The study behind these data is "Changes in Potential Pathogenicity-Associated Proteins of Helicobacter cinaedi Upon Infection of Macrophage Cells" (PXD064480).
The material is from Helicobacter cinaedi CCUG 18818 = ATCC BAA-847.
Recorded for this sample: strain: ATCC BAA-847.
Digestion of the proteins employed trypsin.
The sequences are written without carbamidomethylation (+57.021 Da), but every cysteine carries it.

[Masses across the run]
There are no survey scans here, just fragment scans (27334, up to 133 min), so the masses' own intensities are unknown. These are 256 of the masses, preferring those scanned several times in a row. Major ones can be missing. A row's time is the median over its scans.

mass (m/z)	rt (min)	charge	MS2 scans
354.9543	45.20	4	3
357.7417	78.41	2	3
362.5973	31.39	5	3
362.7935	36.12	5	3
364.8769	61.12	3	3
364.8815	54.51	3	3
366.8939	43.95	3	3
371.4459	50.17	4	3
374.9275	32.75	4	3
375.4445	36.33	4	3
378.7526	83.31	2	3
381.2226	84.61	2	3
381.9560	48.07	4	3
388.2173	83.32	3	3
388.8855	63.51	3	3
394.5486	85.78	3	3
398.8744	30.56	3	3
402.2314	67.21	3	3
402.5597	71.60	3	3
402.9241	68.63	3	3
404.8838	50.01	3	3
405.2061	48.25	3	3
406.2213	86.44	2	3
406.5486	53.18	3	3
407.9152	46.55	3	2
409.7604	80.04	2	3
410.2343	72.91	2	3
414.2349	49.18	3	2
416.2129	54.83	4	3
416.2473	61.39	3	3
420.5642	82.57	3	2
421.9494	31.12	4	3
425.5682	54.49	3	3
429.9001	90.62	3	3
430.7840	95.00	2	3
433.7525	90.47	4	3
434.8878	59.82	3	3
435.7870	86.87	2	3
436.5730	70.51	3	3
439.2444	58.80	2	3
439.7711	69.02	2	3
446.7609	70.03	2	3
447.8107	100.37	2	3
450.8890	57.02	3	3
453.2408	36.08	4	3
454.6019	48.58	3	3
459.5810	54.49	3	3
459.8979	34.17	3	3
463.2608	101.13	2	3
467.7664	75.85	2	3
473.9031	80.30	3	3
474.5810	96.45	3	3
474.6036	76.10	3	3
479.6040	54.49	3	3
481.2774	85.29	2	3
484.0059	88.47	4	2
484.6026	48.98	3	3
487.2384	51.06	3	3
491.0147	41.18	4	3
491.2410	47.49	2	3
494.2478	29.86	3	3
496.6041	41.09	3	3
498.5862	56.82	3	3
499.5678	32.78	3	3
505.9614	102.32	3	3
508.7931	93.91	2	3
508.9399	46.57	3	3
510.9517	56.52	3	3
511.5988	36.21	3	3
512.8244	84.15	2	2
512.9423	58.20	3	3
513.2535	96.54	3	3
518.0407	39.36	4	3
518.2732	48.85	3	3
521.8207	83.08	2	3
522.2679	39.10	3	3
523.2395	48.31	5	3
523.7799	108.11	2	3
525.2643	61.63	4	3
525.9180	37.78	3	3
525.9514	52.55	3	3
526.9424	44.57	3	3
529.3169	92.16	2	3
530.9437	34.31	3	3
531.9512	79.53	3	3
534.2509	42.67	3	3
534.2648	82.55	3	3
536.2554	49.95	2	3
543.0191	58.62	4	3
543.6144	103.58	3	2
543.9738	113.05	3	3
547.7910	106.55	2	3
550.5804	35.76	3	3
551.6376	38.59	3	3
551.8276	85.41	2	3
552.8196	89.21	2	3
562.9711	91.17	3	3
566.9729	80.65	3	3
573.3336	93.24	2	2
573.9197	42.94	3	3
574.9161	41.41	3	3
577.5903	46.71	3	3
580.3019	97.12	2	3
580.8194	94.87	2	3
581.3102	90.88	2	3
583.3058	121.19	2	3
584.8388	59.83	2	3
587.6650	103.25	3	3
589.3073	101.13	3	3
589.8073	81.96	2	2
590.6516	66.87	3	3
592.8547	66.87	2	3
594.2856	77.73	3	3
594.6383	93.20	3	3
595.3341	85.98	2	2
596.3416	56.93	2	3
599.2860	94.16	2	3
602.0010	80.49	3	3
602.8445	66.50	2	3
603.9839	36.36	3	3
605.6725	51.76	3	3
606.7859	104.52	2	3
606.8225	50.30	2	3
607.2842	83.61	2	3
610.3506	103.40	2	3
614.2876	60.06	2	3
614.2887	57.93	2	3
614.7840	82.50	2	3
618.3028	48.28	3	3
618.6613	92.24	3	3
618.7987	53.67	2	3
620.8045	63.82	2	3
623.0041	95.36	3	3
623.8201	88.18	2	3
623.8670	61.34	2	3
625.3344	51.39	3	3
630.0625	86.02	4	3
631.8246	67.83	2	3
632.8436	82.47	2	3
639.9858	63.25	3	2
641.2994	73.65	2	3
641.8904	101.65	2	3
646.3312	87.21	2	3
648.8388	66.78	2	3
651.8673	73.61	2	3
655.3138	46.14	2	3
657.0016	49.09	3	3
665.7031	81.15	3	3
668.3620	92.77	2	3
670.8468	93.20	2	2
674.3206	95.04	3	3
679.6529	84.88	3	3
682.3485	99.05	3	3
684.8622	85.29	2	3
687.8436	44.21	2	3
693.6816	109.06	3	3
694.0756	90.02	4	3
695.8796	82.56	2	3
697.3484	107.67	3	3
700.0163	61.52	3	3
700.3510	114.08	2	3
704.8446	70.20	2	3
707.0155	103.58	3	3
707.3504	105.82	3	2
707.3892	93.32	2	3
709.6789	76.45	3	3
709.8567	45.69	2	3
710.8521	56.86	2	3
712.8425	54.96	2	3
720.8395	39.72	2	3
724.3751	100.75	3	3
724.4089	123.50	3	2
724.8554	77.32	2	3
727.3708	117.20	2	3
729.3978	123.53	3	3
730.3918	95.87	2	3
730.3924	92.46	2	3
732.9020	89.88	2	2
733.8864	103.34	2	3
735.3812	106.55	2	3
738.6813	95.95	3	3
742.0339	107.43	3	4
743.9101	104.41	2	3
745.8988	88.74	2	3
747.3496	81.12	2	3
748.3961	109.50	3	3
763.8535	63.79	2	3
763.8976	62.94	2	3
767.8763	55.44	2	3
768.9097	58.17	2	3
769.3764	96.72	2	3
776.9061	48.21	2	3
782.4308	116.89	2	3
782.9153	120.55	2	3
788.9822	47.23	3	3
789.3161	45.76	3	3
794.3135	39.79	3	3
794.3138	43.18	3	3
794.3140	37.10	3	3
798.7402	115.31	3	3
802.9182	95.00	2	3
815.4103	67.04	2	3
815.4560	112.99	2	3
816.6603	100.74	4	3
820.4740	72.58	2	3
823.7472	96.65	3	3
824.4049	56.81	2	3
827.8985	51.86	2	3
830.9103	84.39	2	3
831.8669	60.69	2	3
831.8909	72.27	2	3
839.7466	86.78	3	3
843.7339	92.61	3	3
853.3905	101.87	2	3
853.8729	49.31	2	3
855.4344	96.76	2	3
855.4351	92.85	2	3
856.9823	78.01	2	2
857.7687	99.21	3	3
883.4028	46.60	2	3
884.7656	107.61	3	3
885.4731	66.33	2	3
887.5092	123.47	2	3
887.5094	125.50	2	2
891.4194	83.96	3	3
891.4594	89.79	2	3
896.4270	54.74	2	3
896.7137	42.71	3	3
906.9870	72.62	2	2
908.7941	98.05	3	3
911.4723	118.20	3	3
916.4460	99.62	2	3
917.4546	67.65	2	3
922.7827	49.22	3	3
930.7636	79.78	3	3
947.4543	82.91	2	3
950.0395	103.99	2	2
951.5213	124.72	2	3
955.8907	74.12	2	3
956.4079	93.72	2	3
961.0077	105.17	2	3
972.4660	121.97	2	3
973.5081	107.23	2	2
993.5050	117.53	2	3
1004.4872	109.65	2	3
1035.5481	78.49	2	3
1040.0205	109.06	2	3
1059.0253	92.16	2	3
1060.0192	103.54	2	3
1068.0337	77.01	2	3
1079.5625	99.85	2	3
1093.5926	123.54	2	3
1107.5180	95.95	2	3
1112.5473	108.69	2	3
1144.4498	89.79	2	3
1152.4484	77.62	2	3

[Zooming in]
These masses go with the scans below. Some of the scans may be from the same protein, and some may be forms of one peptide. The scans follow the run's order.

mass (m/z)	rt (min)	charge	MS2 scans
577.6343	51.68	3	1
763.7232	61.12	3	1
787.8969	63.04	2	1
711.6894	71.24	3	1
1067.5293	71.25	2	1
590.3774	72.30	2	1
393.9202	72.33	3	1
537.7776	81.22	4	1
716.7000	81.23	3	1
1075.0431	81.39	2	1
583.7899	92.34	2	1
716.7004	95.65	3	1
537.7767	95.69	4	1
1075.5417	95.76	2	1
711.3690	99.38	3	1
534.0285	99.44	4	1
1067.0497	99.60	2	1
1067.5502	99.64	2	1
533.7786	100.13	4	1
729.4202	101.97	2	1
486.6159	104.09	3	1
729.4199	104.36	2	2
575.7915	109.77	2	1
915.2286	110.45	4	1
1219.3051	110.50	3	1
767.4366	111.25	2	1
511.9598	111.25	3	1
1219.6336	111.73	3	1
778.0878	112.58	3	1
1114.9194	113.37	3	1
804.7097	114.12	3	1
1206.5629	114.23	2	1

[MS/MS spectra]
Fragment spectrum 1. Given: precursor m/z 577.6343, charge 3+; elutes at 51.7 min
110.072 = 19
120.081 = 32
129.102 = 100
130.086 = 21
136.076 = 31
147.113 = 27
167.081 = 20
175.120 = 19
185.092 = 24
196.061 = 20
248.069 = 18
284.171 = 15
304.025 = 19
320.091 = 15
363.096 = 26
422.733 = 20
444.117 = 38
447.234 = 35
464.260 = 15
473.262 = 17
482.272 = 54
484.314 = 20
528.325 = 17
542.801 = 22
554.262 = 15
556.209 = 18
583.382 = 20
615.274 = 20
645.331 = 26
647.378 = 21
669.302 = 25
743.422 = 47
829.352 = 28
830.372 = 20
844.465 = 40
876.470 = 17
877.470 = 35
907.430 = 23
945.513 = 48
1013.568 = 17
Top candidate: QGCDLIVTTGGTGPAKR
Match probability: 90%
Runners-up: none
Fragment annotation: y1 = 175.120, y5 = 528.325, y8 = 743.422, y9 = 844.465, y9^2 = 422.733, y10 = 945.513, y10^2 = 473.262, y10-H2O^2 = 464.260, b4-NH3 = 444.117, b5-H2O = 556.209, b6-H2O = 669.302

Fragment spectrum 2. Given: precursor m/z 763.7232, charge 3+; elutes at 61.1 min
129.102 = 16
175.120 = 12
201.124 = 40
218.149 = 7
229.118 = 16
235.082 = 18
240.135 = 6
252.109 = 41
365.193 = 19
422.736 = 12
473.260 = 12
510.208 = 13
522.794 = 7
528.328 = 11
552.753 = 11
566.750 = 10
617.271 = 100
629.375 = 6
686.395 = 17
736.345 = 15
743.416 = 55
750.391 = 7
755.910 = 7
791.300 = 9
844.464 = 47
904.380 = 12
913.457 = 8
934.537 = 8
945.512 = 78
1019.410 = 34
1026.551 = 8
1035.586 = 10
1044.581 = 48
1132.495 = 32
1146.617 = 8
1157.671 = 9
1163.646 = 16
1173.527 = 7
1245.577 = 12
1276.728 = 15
Relative to scan 1, the neutral mass is about 558.27 Da heavier. The peaks in common include scan 1's y1, y5, y8, y9, y9^2, y10 and y10^2.
Top candidate: DLSDKQGCDLIVTTGGTGPAKR
Match probability: 99%
Runners-up: none
Fragment annotation: y1 = 175.120, y5 = 528.328, y6 = 629.375, y7 = 686.395, y8 = 743.416, y9 = 844.464, y9^2 = 422.736, y10 = 945.512, y10^2 = 473.260, y11 = 1044.581, y11^2 = 522.794, y12 = 1157.671, b2 = 229.118, b8 = 904.380, b9 = 1019.410, b9^2 = 510.208, b10 = 1132.495, b10^2 = 566.750, b11 = 1245.577, a2 = 201.124
Apparently also in the isolation window: NHIQTGVYLANVAK/2 at m/z 764.42, with y2 = 218.149, b2 = 252.109, b3 = 365.193, b7 = 750.391, b8 = 913.457, y9 = 934.537, y10 = 1035.586, y11 = 1163.646, y12 = 1276.728

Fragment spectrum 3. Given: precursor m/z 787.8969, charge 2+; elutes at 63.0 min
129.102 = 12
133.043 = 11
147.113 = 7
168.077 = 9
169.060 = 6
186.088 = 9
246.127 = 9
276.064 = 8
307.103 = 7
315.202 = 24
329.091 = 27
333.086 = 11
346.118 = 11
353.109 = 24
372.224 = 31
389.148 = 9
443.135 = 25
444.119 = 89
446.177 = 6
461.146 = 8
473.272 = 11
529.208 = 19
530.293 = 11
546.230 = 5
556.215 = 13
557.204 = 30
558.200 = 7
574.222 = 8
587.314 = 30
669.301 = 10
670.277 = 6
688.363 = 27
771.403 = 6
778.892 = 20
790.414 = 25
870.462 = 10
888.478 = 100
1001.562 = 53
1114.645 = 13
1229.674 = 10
Against scan 1, this peptide measures about 156.10 Da lighter. Shifted by that mass: that scan's y5 to 372.224 (y4 here), y8 to 587.314 (y7 here), y9 to 688.363 (y8 here).
Top candidate: QGCDLIVTTGGTGPAK
Match probability: 99%
Runners-up: none
Fragment annotation: y1 = 147.113, y3 = 315.202, y4 = 372.224, y5 = 473.272, y6 = 530.293, y7 = 587.314, y8 = 688.363, y10 = 888.478, y11 = 1001.562, y12 = 1114.645, y13 = 1229.674, b2 = 186.088, b3 = 346.118, b4 = 461.146, y1-H2O = 129.102, y9-H2O = 771.403, y10-H2O = 870.462, b2-H2O = 168.077, b2-NH3 = 169.060, b3-NH3 = 329.091, b4-H2O = 443.135, b4-NH3 = 444.119, b5-H2O = 556.215, b5-NH3 = 557.204, b6-H2O = 669.301, prec-H2O^2 = 778.892, int. CD = 276.064, int. GCD = 333.086, int. CDL = 389.148, imm. C(cam) = 133.043

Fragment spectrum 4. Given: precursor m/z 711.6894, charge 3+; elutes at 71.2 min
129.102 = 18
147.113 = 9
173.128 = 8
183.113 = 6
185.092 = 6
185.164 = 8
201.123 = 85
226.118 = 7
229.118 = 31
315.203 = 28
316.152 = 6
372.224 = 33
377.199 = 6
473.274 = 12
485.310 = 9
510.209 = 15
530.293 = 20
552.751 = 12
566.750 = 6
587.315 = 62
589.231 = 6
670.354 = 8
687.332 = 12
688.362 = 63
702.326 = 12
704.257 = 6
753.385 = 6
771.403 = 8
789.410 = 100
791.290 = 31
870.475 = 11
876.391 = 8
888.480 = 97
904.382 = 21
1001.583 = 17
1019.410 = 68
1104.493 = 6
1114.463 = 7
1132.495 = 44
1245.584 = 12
Against scan 2, the neutral mass is about 156.10 Da lighter. Shared peaks include scan 2's b2, b8, b9, b9^2, b10, b10^2 and b11. Shifted by that mass: scan 2's y5 to 372.224 (y4 here), y6 to 473.274 (y5 here), y7 to 530.293 (y6 here), y8 to 587.315 (y7 here), y9 to 688.362 (y8 here).
Top candidate: DLSDKQGCDLIVTTGGTGPAK
Match probability: 99%
Runners-up: none
Fragment annotation: y1 = 147.113, y3 = 315.203, y4 = 372.224, y5 = 473.274, y6 = 530.293, y7 = 587.315, y8 = 688.362, y9 = 789.410, y10 = 888.480, b2 = 229.118, b3 = 316.152, b6 = 687.332, b8 = 904.382, b9 = 1019.410, b9^2 = 510.209, b10 = 1132.495, b10^2 = 566.750, b11 = 1245.584, y1-H2O = 129.102, y8-H2O = 670.354, y9-H2O = 771.403, y10-H2O = 870.475, a2 = 201.123, a8 = 876.391, a10 = 1104.493, int. GPA = 226.118

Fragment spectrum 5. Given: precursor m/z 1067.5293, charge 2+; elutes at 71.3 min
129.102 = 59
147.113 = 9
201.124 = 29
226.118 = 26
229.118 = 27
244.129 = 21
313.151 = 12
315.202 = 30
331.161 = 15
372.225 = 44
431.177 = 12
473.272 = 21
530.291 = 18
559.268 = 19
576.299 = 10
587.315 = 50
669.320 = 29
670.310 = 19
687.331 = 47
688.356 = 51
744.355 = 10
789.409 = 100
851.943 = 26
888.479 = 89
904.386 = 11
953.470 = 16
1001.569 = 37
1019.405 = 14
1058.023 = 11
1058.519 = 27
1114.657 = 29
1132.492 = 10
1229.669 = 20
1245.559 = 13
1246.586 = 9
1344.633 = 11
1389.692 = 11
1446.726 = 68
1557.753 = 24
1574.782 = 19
Top candidate: DLSDKQGCDLIVTTGGTGPAK as its M+1 isotope
Match probability: 99%
Runners-up: none
Fragment annotation: y1 = 147.113, y3 = 315.202, y4 = 372.225, y5 = 473.272, y6 = 530.291, y7 = 587.315, y8 = 688.356, y9 = 789.409, y10 = 888.479, y11 = 1001.569, y12 = 1114.657, y13 = 1229.669, y14 = 1389.692, y15 = 1446.726, y16 = 1574.782, y17^2 = 851.943, b2 = 229.118, b4 = 431.177, b5 = 559.268, b6 = 687.331, b7 = 744.355, b8 = 904.386, b9 = 1019.405, b10 = 1132.492, b12 = 1344.633, y1-H2O = 129.102, y16-NH3 = 1557.753, b6-H2O = 669.320, b6-NH3 = 670.310, a2 = 201.124, prec-H2O^2 = 1058.023, prec-NH3^2 = 1058.519, int. GPA = 226.118, int. DK = 244.129, int. GTGP = 313.151, int. SDK = 331.161

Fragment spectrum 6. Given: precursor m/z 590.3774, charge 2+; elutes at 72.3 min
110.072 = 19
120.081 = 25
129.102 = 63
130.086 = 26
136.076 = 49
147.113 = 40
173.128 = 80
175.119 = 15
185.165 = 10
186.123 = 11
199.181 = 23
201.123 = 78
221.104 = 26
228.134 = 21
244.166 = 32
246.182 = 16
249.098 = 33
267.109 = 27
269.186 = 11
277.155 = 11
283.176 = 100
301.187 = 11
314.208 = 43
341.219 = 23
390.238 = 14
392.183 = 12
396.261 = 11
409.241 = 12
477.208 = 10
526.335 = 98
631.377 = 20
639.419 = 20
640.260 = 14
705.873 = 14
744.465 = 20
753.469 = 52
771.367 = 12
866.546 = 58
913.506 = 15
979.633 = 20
Top candidate: SLIINLPGKPK
Match probability: 98%
Runners-up: none
Fragment annotation: y1 = 147.113, y2 = 244.166, y5 = 526.335, y6 = 639.419, y7 = 753.469, y8 = 866.546, y9 = 979.633, b2 = 201.123, b3 = 314.208, y1-H2O = 129.102, y1-NH3 = 130.086, a2 = 173.128, int. GK = 186.123, int. IN = 228.134, int. PGK = 283.176, int. IIN = 341.219, int. LPGK = 396.261

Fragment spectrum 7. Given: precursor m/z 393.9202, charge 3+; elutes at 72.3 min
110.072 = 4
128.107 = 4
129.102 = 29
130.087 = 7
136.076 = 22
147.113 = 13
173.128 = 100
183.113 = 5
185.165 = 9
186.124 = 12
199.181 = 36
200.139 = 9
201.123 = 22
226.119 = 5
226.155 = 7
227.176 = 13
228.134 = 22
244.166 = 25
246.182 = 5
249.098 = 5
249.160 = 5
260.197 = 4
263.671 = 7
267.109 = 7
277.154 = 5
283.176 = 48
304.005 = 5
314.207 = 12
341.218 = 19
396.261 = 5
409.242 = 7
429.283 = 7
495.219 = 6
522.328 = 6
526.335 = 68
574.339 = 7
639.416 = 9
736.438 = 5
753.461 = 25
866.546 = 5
Same neutral mass as scan 6, in a different charge state and at about the same time. Recurring here: scan 6's b2, b3, y1, y2, y5, y6, y7 and y8.
Top candidate: SLIINLPGKPK
Match probability: 99%
Runners-up: none
Fragment annotation: y1 = 147.113, y2 = 244.166, y4 = 429.283, y5 = 526.335, y5^2 = 263.671, y6 = 639.416, y7 = 753.461, y8 = 866.546, b2 = 201.123, b3 = 314.207, y1-H2O = 129.102, y1-NH3 = 130.087, y2-H2O = 226.155, y7-NH3 = 736.438, b2-H2O = 183.113, a2 = 173.128, int. GK = 186.124, int. LI-CO = 199.181, int. IN-CO = 200.139, int. LI = 227.176, int. IN = 228.134, int. PGK = 283.176, int. IIN = 341.218, int. LPGK = 396.261

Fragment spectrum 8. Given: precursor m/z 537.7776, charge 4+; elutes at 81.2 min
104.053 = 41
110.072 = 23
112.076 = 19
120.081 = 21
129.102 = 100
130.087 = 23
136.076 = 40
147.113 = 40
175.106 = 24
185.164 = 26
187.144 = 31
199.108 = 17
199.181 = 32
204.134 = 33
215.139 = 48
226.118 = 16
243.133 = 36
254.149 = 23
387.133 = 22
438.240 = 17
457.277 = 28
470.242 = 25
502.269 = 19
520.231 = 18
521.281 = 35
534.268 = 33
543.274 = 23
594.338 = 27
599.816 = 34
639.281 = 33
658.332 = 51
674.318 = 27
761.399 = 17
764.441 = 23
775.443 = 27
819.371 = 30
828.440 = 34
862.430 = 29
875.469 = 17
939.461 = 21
Top candidate: MDKYTPTIIEQGIHGM(+15.99)IGK
Match probability: 90%
Runners-up: none
Fragment annotation: y1 = 147.113, y2 = 204.134, y6 = 658.332, y8 = 828.440, y10^2 = 543.274, y11^2 = 599.816, b5 = 639.281, y1-H2O = 129.102, y1-NH3 = 130.087, y5-CH4SO = 457.277, y6-CH4SO = 594.338, y8-CH4SO = 764.441, y9-NH3^2 = 470.242, y10-H2O^2 = 534.268, b7-H2O = 819.371, int. TI-CO = 187.144, int. TP = 199.108, int. TI = 215.139, int. IE = 243.133, imm. M = 104.053, imm. H = 110.072, imm. Y = 136.076

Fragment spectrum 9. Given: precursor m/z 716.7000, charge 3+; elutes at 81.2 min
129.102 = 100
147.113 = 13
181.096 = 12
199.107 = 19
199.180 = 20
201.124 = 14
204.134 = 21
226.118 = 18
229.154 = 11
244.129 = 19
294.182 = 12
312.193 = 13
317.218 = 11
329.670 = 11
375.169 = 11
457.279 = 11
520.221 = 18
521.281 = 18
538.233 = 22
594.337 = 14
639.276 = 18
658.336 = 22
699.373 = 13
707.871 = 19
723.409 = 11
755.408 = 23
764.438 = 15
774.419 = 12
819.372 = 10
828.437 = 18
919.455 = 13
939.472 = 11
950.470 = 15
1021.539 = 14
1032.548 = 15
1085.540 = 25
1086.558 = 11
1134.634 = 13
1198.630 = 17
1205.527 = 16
Same neutral mass as scan 8, at another charge and at about the same time. The peaks in common include that scan's b5, y1, y2, y6 and y8.
Top candidate: MDKYTPTIIEQGIHGM(+15.99)IGK
Match probability: 99%
Runners-up: none
Fragment annotation: y1 = 147.113, y2 = 204.134, y3 = 317.218, y5 = 521.281, y6 = 658.336, y6^2 = 329.670, y8 = 828.437, y10 = 1085.540, y11 = 1198.630, y14^2 = 755.408, b3 = 375.169, b4 = 538.233, b5 = 639.276, b8 = 950.470, y1-H2O = 129.102, y5-CH4SO = 457.279, y6-CH4SO = 594.337, y8-CH4SO = 764.438, y9-NH3 = 939.472, y10-CH4SO = 1021.539, y11-CH4SO = 1134.634, y14-CH4SO^2 = 723.409, b4-H2O = 520.221, b7-H2O = 819.372, int. TP-H2O = 181.096, int. TP = 199.107, int. DK = 244.129, int. PTI-H2O = 294.182, int. PTI = 312.193

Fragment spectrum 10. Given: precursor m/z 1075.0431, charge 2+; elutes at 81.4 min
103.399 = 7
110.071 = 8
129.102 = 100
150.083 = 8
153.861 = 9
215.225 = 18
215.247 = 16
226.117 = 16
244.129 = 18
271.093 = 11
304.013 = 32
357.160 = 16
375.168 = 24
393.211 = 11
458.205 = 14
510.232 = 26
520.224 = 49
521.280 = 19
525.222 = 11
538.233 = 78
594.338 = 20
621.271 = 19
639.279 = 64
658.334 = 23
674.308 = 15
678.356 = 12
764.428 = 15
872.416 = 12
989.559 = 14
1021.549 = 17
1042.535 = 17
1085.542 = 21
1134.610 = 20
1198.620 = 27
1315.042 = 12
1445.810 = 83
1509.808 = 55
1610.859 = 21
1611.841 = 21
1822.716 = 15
Top candidate: MDKYTPTIIEQGIHGM(+15.99)IGK as its M+1 isotope
Match probability: 90%
Runners-up: none
Fragment annotation: y5 = 521.280, y6 = 658.334, y10 = 1085.542, y11 = 1198.620, y14 = 1509.808, y15 = 1610.859, b3 = 375.168, b4 = 538.233, b5 = 639.279, y1-H2O = 129.102, y6-CH4SO = 594.338, y14-CH4SO = 1445.810, b3-H2O = 357.160, b4-H2O = 520.224, b5-H2O = 621.271, int. DK = 244.129, int. KYT = 393.211, imm. H = 110.071

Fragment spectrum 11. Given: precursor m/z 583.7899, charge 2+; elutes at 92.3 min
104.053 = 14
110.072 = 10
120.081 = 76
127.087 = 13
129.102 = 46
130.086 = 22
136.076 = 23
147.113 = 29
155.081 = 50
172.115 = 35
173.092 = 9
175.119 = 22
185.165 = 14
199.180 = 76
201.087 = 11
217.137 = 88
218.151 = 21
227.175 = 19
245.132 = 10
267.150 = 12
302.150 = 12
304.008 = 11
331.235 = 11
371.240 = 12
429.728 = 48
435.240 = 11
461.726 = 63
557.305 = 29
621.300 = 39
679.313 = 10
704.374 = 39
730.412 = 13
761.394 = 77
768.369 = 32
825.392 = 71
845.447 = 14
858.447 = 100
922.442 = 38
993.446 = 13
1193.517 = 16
Top candidate: MLPGFGELM(+15.99)R
Match probability: 99%
Runners-up: none
Fragment annotation: y1 = 175.119, y3 = 435.240, y5 = 621.300, y6 = 768.369, y7 = 825.392, y8 = 922.442, y8^2 = 461.726, b2 = 245.132, y3-CH4SO = 371.240, y5-CH4SO = 557.305, y5-H2O^2 = 302.150, y6-CH4SO = 704.374, y7-CH4SO = 761.394, y8-CH4SO = 858.447, y8-CH4SO^2 = 429.728, a2 = 217.137, imm. M = 104.053, imm. F = 120.081

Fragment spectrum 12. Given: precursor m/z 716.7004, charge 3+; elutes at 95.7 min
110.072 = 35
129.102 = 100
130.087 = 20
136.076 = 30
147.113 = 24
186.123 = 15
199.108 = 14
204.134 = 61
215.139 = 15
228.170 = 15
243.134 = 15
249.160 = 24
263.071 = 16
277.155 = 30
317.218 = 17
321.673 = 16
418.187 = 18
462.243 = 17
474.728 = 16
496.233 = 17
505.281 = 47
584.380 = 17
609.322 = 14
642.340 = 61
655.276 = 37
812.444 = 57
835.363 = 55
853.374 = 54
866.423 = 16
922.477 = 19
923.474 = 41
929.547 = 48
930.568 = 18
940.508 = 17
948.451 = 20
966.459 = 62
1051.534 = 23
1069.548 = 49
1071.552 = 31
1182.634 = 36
The same precursor as scan 9, but 14 min later. A modification may sit on another residue here, which would move the fragments between the two sites. The peaks in common include that scan's y1, y2 and y3.
Top candidate: M(+15.99)DKYTPTIIEQGIHGMIGK
Match probability: 99%
Runners-up: none
Fragment annotation: y1 = 147.113, y2 = 204.134, y3 = 317.218, y5 = 505.281, y6 = 642.340, y6^2 = 321.673, y8 = 812.444, y9 = 940.508, y10 = 1069.548, y11 = 1182.634, b2 = 263.071, b5 = 655.276, b7 = 853.374, b8 = 966.459, y1-H2O = 129.102, y1-NH3 = 130.087, y2-H2O = 186.123, y9-NH3 = 923.474, y9-NH3^2 = 462.243, y10-H2O = 1051.534, b7-H2O = 835.363, b7-H2O^2 = 418.187, b8-H2O = 948.451, b8-H2O^2 = 474.728, int. TP = 199.108, int. TI = 215.139, int. IE = 243.134, imm. H = 110.072, imm. Y = 136.076

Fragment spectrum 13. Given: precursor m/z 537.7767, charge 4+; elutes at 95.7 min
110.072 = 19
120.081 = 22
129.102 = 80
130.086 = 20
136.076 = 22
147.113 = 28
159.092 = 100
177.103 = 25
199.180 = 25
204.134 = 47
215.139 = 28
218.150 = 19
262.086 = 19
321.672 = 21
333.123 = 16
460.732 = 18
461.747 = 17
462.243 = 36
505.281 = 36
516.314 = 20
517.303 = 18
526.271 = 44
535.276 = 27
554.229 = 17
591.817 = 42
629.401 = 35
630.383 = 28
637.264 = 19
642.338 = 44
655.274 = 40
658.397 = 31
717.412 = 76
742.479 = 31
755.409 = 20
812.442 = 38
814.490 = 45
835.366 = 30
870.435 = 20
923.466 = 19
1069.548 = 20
The same neutral mass as scan 12, in a different charge state and at about the same time. The peaks in common include scan 12's b5, y1, y2, y5, y6, y6^2, y8 and y10.
Top candidate: M(+15.99)DKYTPTIIEQGIHGMIGK
Match probability: 99%
Runners-up: none
Fragment annotation: y1 = 147.113, y2 = 204.134, y5 = 505.281, y6 = 642.338, y6^2 = 321.672, y8 = 812.442, y10 = 1069.548, y10^2 = 535.276, y11^2 = 591.817, b4 = 554.229, b5 = 655.274, y1-H2O = 129.102, y1-NH3 = 130.086, y9-NH3 = 923.466, y9-NH3^2 = 462.243, y10-H2O^2 = 526.271, b5-H2O = 637.264, b7-H2O = 835.366, int. TI = 215.139, imm. H = 110.072, imm. Y = 136.076

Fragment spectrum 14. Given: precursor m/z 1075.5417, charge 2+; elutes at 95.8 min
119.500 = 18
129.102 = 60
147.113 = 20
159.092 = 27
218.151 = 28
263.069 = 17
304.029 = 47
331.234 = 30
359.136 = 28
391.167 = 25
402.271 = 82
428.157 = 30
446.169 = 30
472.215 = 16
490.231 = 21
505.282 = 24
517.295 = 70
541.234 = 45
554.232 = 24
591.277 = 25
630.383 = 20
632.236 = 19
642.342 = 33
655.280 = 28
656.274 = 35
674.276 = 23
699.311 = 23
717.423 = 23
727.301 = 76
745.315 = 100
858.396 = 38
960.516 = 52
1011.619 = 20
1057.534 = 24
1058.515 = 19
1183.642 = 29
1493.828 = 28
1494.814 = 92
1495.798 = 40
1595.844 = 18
Top candidate: M(+15.99)DKYTPTIIEQ(+0.98)GIHGMIGK as its M+1 isotope
Match probability: 75%
Runners-up: none of these (25%)
Fragment annotation: y1 = 147.113, y5 = 505.282, y6 = 642.342, y14 = 1494.814, y15 = 1595.844, b2 = 263.069, b3 = 391.167, b4 = 554.232, b5 = 655.280, y1-H2O = 129.102, b4-CH4SO = 490.231, b5-CH4SO = 591.277

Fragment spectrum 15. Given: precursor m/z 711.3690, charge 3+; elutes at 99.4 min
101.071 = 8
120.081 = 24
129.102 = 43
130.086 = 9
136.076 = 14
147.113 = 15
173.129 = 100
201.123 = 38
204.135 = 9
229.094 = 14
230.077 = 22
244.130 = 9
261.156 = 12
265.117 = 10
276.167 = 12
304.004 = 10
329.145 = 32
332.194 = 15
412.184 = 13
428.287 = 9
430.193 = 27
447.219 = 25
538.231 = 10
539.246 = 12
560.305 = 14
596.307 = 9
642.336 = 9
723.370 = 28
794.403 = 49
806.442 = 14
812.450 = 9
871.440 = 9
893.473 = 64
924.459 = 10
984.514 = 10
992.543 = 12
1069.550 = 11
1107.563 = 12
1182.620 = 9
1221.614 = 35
Compared with scan 13, the neutral mass is about 15.99 Da lighter. The peaks in common include that scan's y1, y2, y6, y8 and y10. Moved by the same mass: that scan's b4 to 538.231.
Top candidate: MDKYTPTIIEQGIHGMIGK
Match probability: 90%
Runners-up: none
Fragment annotation: y1 = 147.113, y2 = 204.135, y6 = 642.336, y8 = 812.450, y10 = 1069.550, y11 = 1182.620, b4 = 538.231, y1-H2O = 129.102, y1-NH3 = 130.086, imm. Q = 101.071, imm. Y = 136.076

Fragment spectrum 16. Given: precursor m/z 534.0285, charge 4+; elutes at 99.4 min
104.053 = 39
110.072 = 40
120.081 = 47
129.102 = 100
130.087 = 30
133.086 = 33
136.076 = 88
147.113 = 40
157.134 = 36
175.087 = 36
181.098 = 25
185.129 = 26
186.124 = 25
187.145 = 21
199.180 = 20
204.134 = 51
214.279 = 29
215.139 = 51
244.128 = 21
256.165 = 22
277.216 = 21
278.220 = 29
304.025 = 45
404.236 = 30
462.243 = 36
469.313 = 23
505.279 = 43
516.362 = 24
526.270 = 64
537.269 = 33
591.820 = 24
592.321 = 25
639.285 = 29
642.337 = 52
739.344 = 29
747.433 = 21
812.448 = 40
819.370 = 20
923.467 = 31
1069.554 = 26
Top candidate: MDKYTPTIIEQGIHGMIGK as its M+1 isotope
Match probability: 90%
Runners-up: none
Fragment annotation: y1 = 147.113, y2 = 204.134, y5 = 505.279, y6 = 642.337, y8 = 812.448, y10 = 1069.554, y11^2 = 591.820, b5 = 639.285, y1-H2O = 129.102, y1-NH3 = 130.087, y2-H2O = 186.124, y9-NH3 = 923.467, y9-NH3^2 = 462.243, y10-H2O^2 = 526.270, b7-H2O = 819.370, int. TI-CO = 187.145, int. TI = 215.139, int. DK = 244.128, imm. M = 104.053, imm. H = 110.072, imm. Y = 136.076, y11^2 13C = 592.321

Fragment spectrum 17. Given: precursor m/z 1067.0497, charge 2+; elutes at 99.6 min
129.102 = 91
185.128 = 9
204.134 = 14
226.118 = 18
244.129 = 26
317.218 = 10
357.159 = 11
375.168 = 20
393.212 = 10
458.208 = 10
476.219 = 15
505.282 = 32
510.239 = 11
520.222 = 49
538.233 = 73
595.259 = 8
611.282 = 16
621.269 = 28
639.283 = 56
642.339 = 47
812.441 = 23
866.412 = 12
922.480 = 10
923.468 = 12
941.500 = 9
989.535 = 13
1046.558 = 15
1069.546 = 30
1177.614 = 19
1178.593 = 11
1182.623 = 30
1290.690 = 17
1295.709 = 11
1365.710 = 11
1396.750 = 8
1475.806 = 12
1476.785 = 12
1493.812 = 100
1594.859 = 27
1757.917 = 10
Top candidate: MDKYTPTIIEQGIHGMIGK as its M+1 isotope
Match probability: 99%
Runners-up: none
Fragment annotation: y2 = 204.134, y3 = 317.218, y5 = 505.282, y6 = 642.339, y8 = 812.441, y10 = 1069.546, y11 = 1182.623, y12 = 1295.709, y13 = 1396.750, y14 = 1493.812, y15 = 1594.859, y16 = 1757.917, b3 = 375.168, b4 = 538.233, b5 = 639.283, y1-H2O = 129.102, y9-NH3 = 923.468, y14-H2O = 1475.806, y14-NH3 = 1476.785, b3-H2O = 357.159, b4-H2O = 520.222, b5-H2O = 621.269, a4 = 510.239, a5 = 611.282, int. DK = 244.129, int. KYT = 393.212

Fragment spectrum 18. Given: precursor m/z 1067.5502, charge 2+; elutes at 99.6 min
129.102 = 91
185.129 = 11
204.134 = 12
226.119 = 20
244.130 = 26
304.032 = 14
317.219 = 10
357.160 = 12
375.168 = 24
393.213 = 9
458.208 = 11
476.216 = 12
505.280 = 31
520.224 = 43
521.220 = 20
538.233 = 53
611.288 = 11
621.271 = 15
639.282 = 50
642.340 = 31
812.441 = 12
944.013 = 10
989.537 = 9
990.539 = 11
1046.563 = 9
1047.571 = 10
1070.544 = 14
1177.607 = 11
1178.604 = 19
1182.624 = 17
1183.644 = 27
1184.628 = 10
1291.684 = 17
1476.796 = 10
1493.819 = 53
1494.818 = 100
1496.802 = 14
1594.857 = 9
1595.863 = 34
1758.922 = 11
Top candidate: MDKYTPTIIEQGIHGMIGK as its M+2 isotope
Match probability: 98%
Runners-up: none
Fragment annotation: y2 = 204.134, y3 = 317.219, y5 = 505.280, y6 = 642.340, y8 = 812.441, y11 = 1182.624, y14 = 1493.819, y15 = 1594.857, b3 = 375.168, b4 = 538.233, b5 = 639.282, y1-H2O = 129.102, y14-NH3 = 1476.796, b3-H2O = 357.160, b4-H2O = 520.224, b5-H2O = 621.271, a5 = 611.288, int. DK = 244.130, int. KYT = 393.213, y14 13C = 1494.818, y15 13C = 1595.863

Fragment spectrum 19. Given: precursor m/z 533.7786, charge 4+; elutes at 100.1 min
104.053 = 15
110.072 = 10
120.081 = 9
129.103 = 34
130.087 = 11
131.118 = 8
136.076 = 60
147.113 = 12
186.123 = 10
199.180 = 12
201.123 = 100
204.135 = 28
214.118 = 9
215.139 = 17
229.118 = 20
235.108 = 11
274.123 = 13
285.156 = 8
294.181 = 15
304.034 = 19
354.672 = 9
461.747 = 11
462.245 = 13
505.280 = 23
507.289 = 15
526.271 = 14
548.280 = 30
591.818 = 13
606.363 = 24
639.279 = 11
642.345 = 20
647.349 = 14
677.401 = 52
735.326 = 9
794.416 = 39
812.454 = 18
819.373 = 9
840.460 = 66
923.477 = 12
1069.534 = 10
The same neutral mass as scan 15, in a different charge state. Recurring here: that scan's y1, y2, y6, y8 and y10.
Top candidate: MDKYTPTIIEQGIHGMIGK
Match probability: 90%
Runners-up: none
Fragment annotation: y1 = 147.113, y2 = 204.135, y5 = 505.280, y6 = 642.345, y8 = 812.454, y10 = 1069.534, y11^2 = 591.818, b5 = 639.279, y1-H2O = 129.103, y1-NH3 = 130.087, y2-H2O = 186.123, y9-NH3 = 923.477, y9-NH3^2 = 462.245, y10-H2O^2 = 526.271, b7-H2O = 819.373, imm. M = 104.053, imm. H = 110.072, imm. Y = 136.076

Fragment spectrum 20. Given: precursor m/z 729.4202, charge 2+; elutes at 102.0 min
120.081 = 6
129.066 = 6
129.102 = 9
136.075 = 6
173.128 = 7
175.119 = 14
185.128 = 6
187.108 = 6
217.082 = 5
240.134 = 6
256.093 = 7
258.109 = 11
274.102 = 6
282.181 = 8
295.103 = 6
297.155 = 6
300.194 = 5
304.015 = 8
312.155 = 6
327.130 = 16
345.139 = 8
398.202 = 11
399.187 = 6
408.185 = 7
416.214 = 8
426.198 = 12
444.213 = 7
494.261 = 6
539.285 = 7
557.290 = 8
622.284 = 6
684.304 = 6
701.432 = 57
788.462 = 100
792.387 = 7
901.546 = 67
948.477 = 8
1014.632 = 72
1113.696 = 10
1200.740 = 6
Top candidate: AGESVLISGTILAAR
Match probability: 99%
Runners-up: none
Fragment annotation: y1 = 175.119, y7 = 701.432, y8 = 788.462, y9 = 901.546, y10 = 1014.632, y11 = 1113.696, y12 = 1200.740, b2 = 129.066, b3 = 258.109, b4 = 345.139, b5 = 444.213, b6 = 557.290, b4-H2O = 327.130, b5-H2O = 426.198, b6-H2O = 539.285, a5 = 416.214, int. LA = 185.128, int. SV = 187.108, int. ES = 217.082, int. GES-H2O = 256.093, int. GES = 274.102, int. SVL-H2O = 282.181, int. SVL = 300.194

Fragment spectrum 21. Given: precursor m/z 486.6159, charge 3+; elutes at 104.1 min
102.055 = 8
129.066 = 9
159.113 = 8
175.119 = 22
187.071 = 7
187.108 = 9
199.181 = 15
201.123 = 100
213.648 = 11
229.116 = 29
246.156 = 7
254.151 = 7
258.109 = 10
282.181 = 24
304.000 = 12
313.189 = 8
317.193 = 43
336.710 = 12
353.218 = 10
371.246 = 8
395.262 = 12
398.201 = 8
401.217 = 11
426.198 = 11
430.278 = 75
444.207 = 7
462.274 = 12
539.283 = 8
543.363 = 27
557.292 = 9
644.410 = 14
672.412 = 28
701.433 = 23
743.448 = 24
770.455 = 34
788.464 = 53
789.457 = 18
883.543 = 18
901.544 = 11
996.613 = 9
Same neutral mass as scan 20, at another charge, but 2 min later. Shared peaks include scan 20's b2, b3, b5, b6, y1, y7, y8 and y9.
Top candidate: AGESVLISGTILAAR
Match probability: 99%
Runners-up: none
Fragment annotation: y1 = 175.119, y2 = 246.156, y3 = 317.193, y4 = 430.278, y5 = 543.363, y6 = 644.410, y7 = 701.433, y8 = 788.464, y9 = 901.544, b2 = 129.066, b3 = 258.109, b5 = 444.207, b6 = 557.292, y8-H2O = 770.455, y9-H2O = 883.543, y10-H2O = 996.613, b5-H2O = 426.198, b6-H2O = 539.283, int. SV-CO = 159.113, int. GE = 187.071, int. SV = 187.108, int. IS = 201.123, imm. E = 102.055

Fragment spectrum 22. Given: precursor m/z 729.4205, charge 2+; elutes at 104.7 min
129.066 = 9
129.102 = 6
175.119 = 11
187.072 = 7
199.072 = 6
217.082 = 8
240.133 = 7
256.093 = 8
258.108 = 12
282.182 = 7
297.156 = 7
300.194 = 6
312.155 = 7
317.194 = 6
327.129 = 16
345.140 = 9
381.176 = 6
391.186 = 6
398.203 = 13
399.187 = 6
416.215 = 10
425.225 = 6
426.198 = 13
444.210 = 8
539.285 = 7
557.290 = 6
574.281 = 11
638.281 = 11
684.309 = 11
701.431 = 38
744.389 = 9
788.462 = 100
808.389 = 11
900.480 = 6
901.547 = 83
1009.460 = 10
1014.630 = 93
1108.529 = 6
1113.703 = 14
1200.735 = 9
Same neutral mass as scan 21, in a different charge state. Recurring here: scan 21's b3, b5, b6, y1, y3, y7, y8 and y9.
Top candidate: AGESVLISGTILAAR
Match probability: 99%
Runners-up: none
Fragment annotation: y1 = 175.119, y3 = 317.194, y7 = 701.431, y8 = 788.462, y9 = 901.547, y10 = 1014.630, y11 = 1113.703, y12 = 1200.735, b2 = 129.066, b3 = 258.108, b4 = 345.140, b5 = 444.210, b6 = 557.290, b4-H2O = 327.129, b5-H2O = 426.198, b6-H2O = 539.285, a5 = 416.215, int. GE = 187.072, int. ES-H2O = 199.072, int. ES = 217.082, int. SVL-H2O = 282.182, int. SVL = 300.194

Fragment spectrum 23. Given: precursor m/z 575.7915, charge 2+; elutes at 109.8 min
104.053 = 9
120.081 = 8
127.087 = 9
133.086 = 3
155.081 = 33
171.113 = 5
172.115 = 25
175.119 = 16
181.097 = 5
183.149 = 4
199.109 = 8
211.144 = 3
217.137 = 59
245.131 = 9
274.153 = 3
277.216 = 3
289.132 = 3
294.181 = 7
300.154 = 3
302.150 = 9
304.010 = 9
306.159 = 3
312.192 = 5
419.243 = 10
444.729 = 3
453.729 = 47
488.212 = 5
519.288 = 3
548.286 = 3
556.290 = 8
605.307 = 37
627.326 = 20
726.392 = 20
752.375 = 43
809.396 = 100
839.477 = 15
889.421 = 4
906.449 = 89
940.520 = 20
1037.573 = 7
Against scan 11, this peptide measures about 16.00 Da lighter. Recurring here: scan 11's b2 and y1. Shifted by that mass: scan 11's y3 to 419.243, y5 to 605.307, y6 to 752.375, y7 to 809.396, y8 to 906.449.
Top candidate: MLPGFGELMR
Match probability: 99%
Runners-up: none
Fragment annotation: y1 = 175.119, y2 = 306.159, y3 = 419.243, y4 = 548.286, y5 = 605.307, y6 = 752.375, y7 = 809.396, y8 = 906.449, y8^2 = 453.729, b2 = 245.131, y2-NH3 = 289.132, y8-NH3 = 889.421, a2 = 217.137, int. PG-CO = 127.087, int. PG = 155.081, int. GEL = 300.154, int. PGF = 302.150, int. PGFGE = 488.212, imm. M = 104.053, imm. F = 120.081
Apparently also in the isolation window: IPTLVAFAYR/2 at m/z 575.83, with b2 = 211.144, b3 = 312.192, y4 = 556.290, y5 = 627.326, y6 = 726.392, y7 = 839.477, y8 = 940.520, y9 = 1037.573

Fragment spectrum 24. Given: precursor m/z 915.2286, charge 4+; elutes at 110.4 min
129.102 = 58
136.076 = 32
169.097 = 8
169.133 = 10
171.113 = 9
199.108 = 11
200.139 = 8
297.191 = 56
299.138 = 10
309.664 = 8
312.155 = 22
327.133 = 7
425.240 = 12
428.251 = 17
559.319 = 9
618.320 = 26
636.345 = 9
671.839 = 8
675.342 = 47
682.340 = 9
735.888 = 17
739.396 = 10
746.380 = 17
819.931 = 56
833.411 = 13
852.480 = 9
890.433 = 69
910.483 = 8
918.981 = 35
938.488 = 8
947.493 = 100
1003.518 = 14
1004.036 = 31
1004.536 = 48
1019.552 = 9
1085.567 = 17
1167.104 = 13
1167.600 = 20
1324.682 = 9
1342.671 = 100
Top candidate: GEKLPVDLAGETIYYLGPTPAKPGNAIGSAGPTTSGR as its M+2 isotope
Match probability: 90%
Runners-up: none
Fragment annotation: y6 = 618.320, y6^2 = 309.664, y7 = 675.342, y8 = 746.380, y9 = 833.411, y10 = 890.433, y11 = 1003.518, y15 = 1342.671, y15^2 = 671.839, y16^2 = 735.888, y18^2 = 819.931, y20^2 = 918.981, y21^2 = 947.493, y22^2 = 1004.036, y23^2 = 1085.567, y24^2 = 1167.104, b4 = 428.251, b7 = 739.396, b8 = 852.480, b17^2 = 910.483, y21-H2O^2 = 938.488, int. PA = 169.097, int. LG = 171.113, int. PT = 199.108, int. AK = 200.139, int. PAK = 297.191, int. YY-CO = 299.138, int. PVD = 312.155, int. YY = 327.133, int. LPVD = 425.240, imm. Y = 136.076, y22^2 13C = 1004.536, y24^2 13C = 1167.600

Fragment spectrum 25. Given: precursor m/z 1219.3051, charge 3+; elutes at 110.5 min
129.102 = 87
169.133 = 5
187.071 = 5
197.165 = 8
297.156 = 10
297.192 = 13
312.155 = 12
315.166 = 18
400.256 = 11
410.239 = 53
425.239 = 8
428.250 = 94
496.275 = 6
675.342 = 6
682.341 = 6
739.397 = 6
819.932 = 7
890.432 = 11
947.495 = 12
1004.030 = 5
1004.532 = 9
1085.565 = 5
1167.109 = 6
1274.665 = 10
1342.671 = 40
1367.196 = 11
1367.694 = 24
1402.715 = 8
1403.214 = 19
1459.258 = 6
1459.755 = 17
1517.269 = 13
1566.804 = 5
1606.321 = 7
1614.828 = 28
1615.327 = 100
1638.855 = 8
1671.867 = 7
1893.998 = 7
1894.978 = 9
Top candidate: GEKLPVDLAGETIYYLGPTPAKPGNAIGSAGPTTSGR
Match probability: 90%
Runners-up: none
Fragment annotation: y7 = 675.342, y10 = 890.432, y15 = 1342.671, y18 = 1638.855, y18^2 = 819.932, y21^2 = 947.495, y22^2 = 1004.030, y23^2 = 1085.565, y28^2 = 1367.196, y29^2 = 1402.715, y30^2 = 1459.258, y33^2 = 1614.828, b2 = 187.071, b3 = 315.166, b4 = 428.250, b7 = 739.397, y33-NH3^2 = 1606.321, b3-H2O = 297.156, b4-H2O = 410.239, a4 = 400.256, int. PAK = 297.192, int. PVD = 312.155, int. LPVD = 425.239, int. PVDLA = 496.275, y22^2 13C = 1004.532, y28^2 13C = 1367.694, y29^2 13C = 1403.214, y30^2 13C = 1459.755, y33^2 13C = 1615.327

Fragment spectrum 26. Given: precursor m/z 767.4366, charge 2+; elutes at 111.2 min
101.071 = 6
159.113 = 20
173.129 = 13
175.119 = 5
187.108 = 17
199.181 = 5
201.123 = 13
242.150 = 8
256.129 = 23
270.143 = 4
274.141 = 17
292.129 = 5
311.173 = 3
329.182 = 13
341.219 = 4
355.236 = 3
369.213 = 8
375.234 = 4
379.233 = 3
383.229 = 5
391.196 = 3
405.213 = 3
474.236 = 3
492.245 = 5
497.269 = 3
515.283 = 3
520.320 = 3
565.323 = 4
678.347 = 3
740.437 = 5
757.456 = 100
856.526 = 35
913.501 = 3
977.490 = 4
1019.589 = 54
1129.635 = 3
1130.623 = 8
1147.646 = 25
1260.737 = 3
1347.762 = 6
Top candidate: SVSLQYVPTAILSR
Match probability: 99%
Runners-up: none
Fragment annotation: y1 = 175.119, y3 = 375.234, y7 = 757.456, y7^2 = 379.233, y8 = 856.526, y9 = 1019.589, y10 = 1147.646, y11 = 1260.737, y12 = 1347.762, b2 = 187.108, b3 = 274.141, b5 = 515.283, b6 = 678.347, y7-NH3 = 740.437, y10-H2O = 1129.635, y10-NH3 = 1130.623, y10-H2O^2 = 565.323, b3-H2O = 256.129, b4-H2O = 369.213, b5-H2O = 497.269, a2 = 159.113, int. SL-CO = 173.129, int. SL = 201.123, int. LQ = 242.150, int. PTA = 270.143, int. QY = 292.129, int. SLQ-H2O = 311.173, int. SLQ = 329.182, int. PTAI = 383.229, int. QYV = 391.196, int. LQY = 405.213, int. SLQY = 492.245, imm. Q = 101.071

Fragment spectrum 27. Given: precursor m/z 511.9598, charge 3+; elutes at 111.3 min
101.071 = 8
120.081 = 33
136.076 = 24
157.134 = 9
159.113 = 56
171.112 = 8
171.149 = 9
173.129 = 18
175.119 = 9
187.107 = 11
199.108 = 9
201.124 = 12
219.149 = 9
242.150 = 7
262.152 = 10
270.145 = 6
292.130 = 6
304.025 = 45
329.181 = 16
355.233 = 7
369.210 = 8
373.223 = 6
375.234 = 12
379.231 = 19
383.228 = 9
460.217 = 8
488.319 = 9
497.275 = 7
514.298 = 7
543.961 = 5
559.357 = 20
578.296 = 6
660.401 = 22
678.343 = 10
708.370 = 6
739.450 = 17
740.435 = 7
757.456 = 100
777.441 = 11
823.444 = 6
Same neutral mass as scan 26, in a different charge state and at about the same time. The peaks in common include that scan's b2, b6, y1, y3, y7 and y7^2.
Top candidate: SVSLQYVPTAILSR
Match probability: 99%
Runners-up: none
Fragment annotation: y1 = 175.119, y2 = 262.152, y3 = 375.234, y4 = 488.319, y5 = 559.357, y6 = 660.401, y7 = 757.456, y7^2 = 379.231, b2 = 187.107, b6 = 678.343, y7-H2O = 739.450, y7-NH3 = 740.435, b4-H2O = 369.210, b5-H2O = 497.275, a2 = 159.113, int. PT-CO = 171.112, int. SL-CO = 173.129, int. PT = 199.108, int. SL = 201.124, int. LQ = 242.150, int. PTA = 270.145, int. QY = 292.130, int. SLQ = 329.181, int. PTAI = 383.228, imm. Q = 101.071, imm. Y = 136.076

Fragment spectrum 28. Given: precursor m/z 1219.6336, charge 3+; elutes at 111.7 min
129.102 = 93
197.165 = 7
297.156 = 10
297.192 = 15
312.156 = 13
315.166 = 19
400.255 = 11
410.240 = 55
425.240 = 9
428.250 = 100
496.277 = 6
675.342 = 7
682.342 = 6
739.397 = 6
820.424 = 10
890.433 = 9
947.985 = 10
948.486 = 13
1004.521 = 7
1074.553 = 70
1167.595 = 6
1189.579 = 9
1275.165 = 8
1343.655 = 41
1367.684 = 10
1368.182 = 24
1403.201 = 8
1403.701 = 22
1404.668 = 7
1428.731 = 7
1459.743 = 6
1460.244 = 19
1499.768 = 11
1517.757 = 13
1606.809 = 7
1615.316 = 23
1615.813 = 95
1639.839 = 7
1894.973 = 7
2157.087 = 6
Against scan 25, this peptide measures about 0.99 Da heavier. Recurring here: scan 25's b3, b4, b7, y7 and y10. Moved by the same mass, divided by the ion's charge: that scan's y15 to 1343.655, y18 to 1639.839, y18^2 to 820.424, y21^2 to 947.985, y22^2 to 1004.521.
Top candidate: GEKLPVDLAGETIYYLGPTPAKPGN(+0.98)AIGSAGPTTSGR
Match probability: 90%
Runners-up: none
Fragment annotation: y7 = 675.342, y10 = 890.433, y12 = 1074.553, y13 = 1189.579, y15 = 1343.655, y18 = 1639.839, y18^2 = 820.424, y21 = 1894.973, y21^2 = 947.985, y22^2 = 1004.521, y24^2 = 1167.595, y28^2 = 1367.684, y29^2 = 1403.201, y30^2 = 1459.743, y33^2 = 1615.316, b3 = 315.166, b4 = 428.250, b7 = 739.397, y33-NH3^2 = 1606.809, b3-H2O = 297.156, b4-H2O = 410.240, a4 = 400.255, int. PAK = 297.192, int. PVD = 312.156, int. LPVD = 425.240, int. PVDLA = 496.277, y21^2 13C = 948.486, y28^2 13C = 1368.182, y29^2 13C = 1403.701, y30^2 13C = 1460.244

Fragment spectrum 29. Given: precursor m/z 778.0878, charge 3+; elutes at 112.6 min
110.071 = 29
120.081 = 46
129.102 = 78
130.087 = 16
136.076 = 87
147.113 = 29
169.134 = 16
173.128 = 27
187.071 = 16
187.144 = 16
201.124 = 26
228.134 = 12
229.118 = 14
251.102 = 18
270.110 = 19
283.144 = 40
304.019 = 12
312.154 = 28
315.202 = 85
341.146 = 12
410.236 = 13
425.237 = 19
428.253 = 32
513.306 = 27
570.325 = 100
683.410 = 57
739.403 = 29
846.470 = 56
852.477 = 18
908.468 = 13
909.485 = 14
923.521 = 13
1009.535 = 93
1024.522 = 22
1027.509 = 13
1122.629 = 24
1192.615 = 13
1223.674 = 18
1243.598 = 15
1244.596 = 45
Relative to scan 25, the neutral mass is about 1323.65 Da lighter. Recurring here: scan 25's b2, b4 and b7. Shifted by that mass: scan 25's y18 to 315.202 (y3 here).
Top candidate: GEKLPVDLAGETIYYLGPTPAK
Match probability: 99%
Runners-up: none
Fragment annotation: y1 = 147.113, y3 = 315.202, y5 = 513.306, y6 = 570.325, y7 = 683.410, y8 = 846.470, y9 = 1009.535, y10 = 1122.629, y11 = 1223.674, b2 = 187.071, b4 = 428.253, b7 = 739.403, b8 = 852.477, b9 = 923.521, y1-H2O = 129.102, y1-NH3 = 130.087, y2-NH3 = 201.124, b4-H2O = 410.236, b12-H2O = 1192.615, int. DL = 229.118, int. PVD = 312.154, int. LPVD = 425.237, imm. Y = 136.076

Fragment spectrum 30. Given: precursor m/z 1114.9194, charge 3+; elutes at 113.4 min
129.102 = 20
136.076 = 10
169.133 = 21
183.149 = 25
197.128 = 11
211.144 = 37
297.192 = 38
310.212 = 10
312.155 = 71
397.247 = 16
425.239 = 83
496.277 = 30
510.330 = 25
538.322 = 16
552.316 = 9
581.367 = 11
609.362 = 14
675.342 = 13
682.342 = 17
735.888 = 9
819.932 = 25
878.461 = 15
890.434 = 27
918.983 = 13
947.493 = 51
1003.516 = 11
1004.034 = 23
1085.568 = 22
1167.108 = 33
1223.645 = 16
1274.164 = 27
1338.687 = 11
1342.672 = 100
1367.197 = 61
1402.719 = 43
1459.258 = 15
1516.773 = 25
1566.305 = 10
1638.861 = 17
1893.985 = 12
Top candidate: LPVDLAGETIYYLGPTPAKPGNAIGSAGPTTSGR as its M+1 isotope
Match probability: 99%
Runners-up: none
Fragment annotation: y7 = 675.342, y10 = 890.434, y11 = 1003.516, y15 = 1342.672, y16^2 = 735.888, y18 = 1638.861, y18^2 = 819.932, y20^2 = 918.983, y21 = 1893.985, y21^2 = 947.493, y22^2 = 1004.034, y23^2 = 1085.568, y24^2 = 1167.108, y25^2 = 1223.645, y26^2 = 1274.164, y27^2 = 1338.687, y28^2 = 1367.197, y29^2 = 1402.719, y30^2 = 1459.258, y31^2 = 1516.773, y32^2 = 1566.305, b2 = 211.144, b3 = 310.212, b4 = 425.239, b5 = 538.322, b6 = 609.362, b9-H2O = 878.461, a2 = 183.149, a4 = 397.247, a5 = 510.330, a6 = 581.367, int. PV-CO = 169.133, int. PV = 197.128, int. PAK = 297.192, int. PVD = 312.155, int. PVDLA = 496.277, imm. Y = 136.076

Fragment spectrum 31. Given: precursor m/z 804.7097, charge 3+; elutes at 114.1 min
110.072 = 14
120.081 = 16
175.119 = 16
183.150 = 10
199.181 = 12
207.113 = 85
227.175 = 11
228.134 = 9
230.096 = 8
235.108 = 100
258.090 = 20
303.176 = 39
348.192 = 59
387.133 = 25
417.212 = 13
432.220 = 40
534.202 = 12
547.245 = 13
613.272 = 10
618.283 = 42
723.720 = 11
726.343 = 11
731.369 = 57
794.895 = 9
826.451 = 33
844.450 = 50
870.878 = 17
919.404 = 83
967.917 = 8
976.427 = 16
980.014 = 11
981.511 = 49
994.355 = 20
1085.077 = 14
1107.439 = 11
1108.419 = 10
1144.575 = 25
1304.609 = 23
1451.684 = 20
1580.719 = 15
Top candidate: SFILNPCEFCYHIIADEQR
Match probability: 99%
Runners-up: none
Fragment annotation: y1 = 175.119, y2 = 303.176, y3 = 432.220, y4 = 547.245, y5 = 618.283, y6 = 731.369, y7 = 844.450, y8 = 981.511, y9 = 1144.575, y10 = 1304.609, y11 = 1451.684, y11^2 = 726.343, y12 = 1580.719, y13^2 = 870.878, y14^2 = 919.404, y15^2 = 976.427, b2 = 235.108, b3 = 348.192, y15-NH3^2 = 967.917, a2 = 207.113, int. IL-CO = 199.181, int. IL = 227.175, int. LN = 228.134, int. PC-CO = 230.096, int. PC = 258.090, int. PCE = 387.133, int. PCEF = 534.202, imm. H = 110.072, imm. F = 120.081

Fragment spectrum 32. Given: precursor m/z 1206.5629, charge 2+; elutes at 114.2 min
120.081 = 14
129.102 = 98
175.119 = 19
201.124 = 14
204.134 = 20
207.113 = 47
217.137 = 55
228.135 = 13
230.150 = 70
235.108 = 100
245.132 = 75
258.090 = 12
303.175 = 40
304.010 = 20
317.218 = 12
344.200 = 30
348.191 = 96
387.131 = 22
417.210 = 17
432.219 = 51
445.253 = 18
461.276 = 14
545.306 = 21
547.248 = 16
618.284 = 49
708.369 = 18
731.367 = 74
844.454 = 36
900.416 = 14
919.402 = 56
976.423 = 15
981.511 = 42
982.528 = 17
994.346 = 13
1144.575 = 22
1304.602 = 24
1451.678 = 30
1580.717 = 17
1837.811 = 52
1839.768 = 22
Same neutral mass as scan 31, at another charge and at about the same time. The peaks in common include that scan's y7, y8, y9, y10, y11, y12, y14^2 and y15^2.
Top candidate: SFILNPCEFCYHIIADEQR
Match probability: 99%
Runners-up: none
Fragment annotation: y1 = 175.119, y2 = 303.175, y3 = 432.219, y4 = 547.248, y5 = 618.284, y6 = 731.367, y7 = 844.454, y8 = 981.511, y9 = 1144.575, y10 = 1304.602, y11 = 1451.678, y12 = 1580.717, y14 = 1837.811, y14^2 = 919.402, y15^2 = 976.423, b2 = 235.108, b3 = 348.191, b4 = 461.276, a2 = 207.113, int. LN = 228.135, int. PC = 258.090, int. PCE = 387.131, imm. F = 120.081

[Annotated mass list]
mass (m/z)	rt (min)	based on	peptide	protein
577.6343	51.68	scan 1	QGCDLIVTTGGTGPAKR	mogA
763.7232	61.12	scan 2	DLSDKQGCDLIVTTGGTGPAKR	mogA
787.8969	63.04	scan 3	QGCDLIVTTGGTGPAK	mogA
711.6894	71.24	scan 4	DLSDKQGCDLIVTTGGTGPAK	mogA
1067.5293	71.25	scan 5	DLSDKQGCDLIVTTGGTGPAK as its M+1 isotope	mogA
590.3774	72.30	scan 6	SLIINLPGKPK	mogA
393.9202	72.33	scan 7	SLIINLPGKPK	mogA
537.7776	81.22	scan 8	MDKYTPTIIEQGIHGM(+15.99)IGK	Fumarate hydratase (A0AAI8MM29)
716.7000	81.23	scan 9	MDKYTPTIIEQGIHGM(+15.99)IGK	Fumarate hydratase (A0AAI8MM29)
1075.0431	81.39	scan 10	MDKYTPTIIEQGIHGM(+15.99)IGK as its M+1 isotope	Fumarate hydratase (A0AAI8MM29)
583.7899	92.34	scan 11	MLPGFGELM(+15.99)R	mogA
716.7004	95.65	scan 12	M(+15.99)DKYTPTIIEQGIHGMIGK	Fumarate hydratase (A0AAI8MM29)
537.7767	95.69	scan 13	M(+15.99)DKYTPTIIEQGIHGMIGK	Fumarate hydratase (A0AAI8MM29)
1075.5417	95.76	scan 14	M(+15.99)DKYTPTIIEQ(+0.98)GIHGMIGK as its M+1 isotope (uncertain)	Fumarate hydratase (A0AAI8MM29), if the peptide is right
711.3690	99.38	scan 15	MDKYTPTIIEQGIHGMIGK	Fumarate hydratase (A0AAI8MM29)
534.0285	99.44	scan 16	MDKYTPTIIEQGIHGMIGK as its M+1 isotope	Fumarate hydratase (A0AAI8MM29)
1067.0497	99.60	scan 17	MDKYTPTIIEQGIHGMIGK as its M+1 isotope	Fumarate hydratase (A0AAI8MM29)
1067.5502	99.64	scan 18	MDKYTPTIIEQGIHGMIGK as its M+2 isotope	Fumarate hydratase (A0AAI8MM29)
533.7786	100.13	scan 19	MDKYTPTIIEQGIHGMIGK	Fumarate hydratase (A0AAI8MM29)
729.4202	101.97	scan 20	AGESVLISGTILAAR	Fumarate hydratase (A0AAI8MM29)
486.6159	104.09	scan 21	AGESVLISGTILAAR	Fumarate hydratase (A0AAI8MM29)
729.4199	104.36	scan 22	AGESVLISGTILAAR	Fumarate hydratase (A0AAI8MM29)
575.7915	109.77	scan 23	MLPGFGELMR	mogA
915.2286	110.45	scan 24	GEKLPVDLAGETIYYLGPTPAKPGNAIGSAGPTTSGR as its M+2 isotope	Fumarate hydratase (A0AAI8MM29)
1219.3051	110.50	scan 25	GEKLPVDLAGETIYYLGPTPAKPGNAIGSAGPTTSGR	Fumarate hydratase (A0AAI8MM29)
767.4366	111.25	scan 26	SVSLQYVPTAILSR	mogA
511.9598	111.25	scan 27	SVSLQYVPTAILSR	mogA
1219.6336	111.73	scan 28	GEKLPVDLAGETIYYLGPTPAKPGN(+0.98)AIGSAGPTTSGR	Fumarate hydratase (A0AAI8MM29)
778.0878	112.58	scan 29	GEKLPVDLAGETIYYLGPTPAK	Fumarate hydratase (A0AAI8MM29)
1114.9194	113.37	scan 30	LPVDLAGETIYYLGPTPAKPGNAIGSAGPTTSGR as its M+1 isotope	Fumarate hydratase (A0AAI8MM29)
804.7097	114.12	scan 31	SFILNPCEFCYHIIADEQR	mogA
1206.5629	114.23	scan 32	SFILNPCEFCYHIIADEQR	mogA

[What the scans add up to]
- Scans 1, 2, 3, 4, 5, 6, 7, 11, 23, 26, 27, 31 and 32: 8 peptides of Molybdopterin adenylyltransferase (mogA, A0AAI8MN77). These scans cover residues 34-52, 60-81, 95-118 and 127-137 of its 176 residues.
- Scans 8, 9, 10, 12, 13, 15, 16, 17, 18, 19, 20, 21, 22, 24, 25, 28, 29 and 30: 5 peptides of Fumarate hydratase (HCBAA847_0870, A0AAI8MM29). These scans cover residues 21-35 and 49-104 of its 185 residues. Scan 14 may belong here too.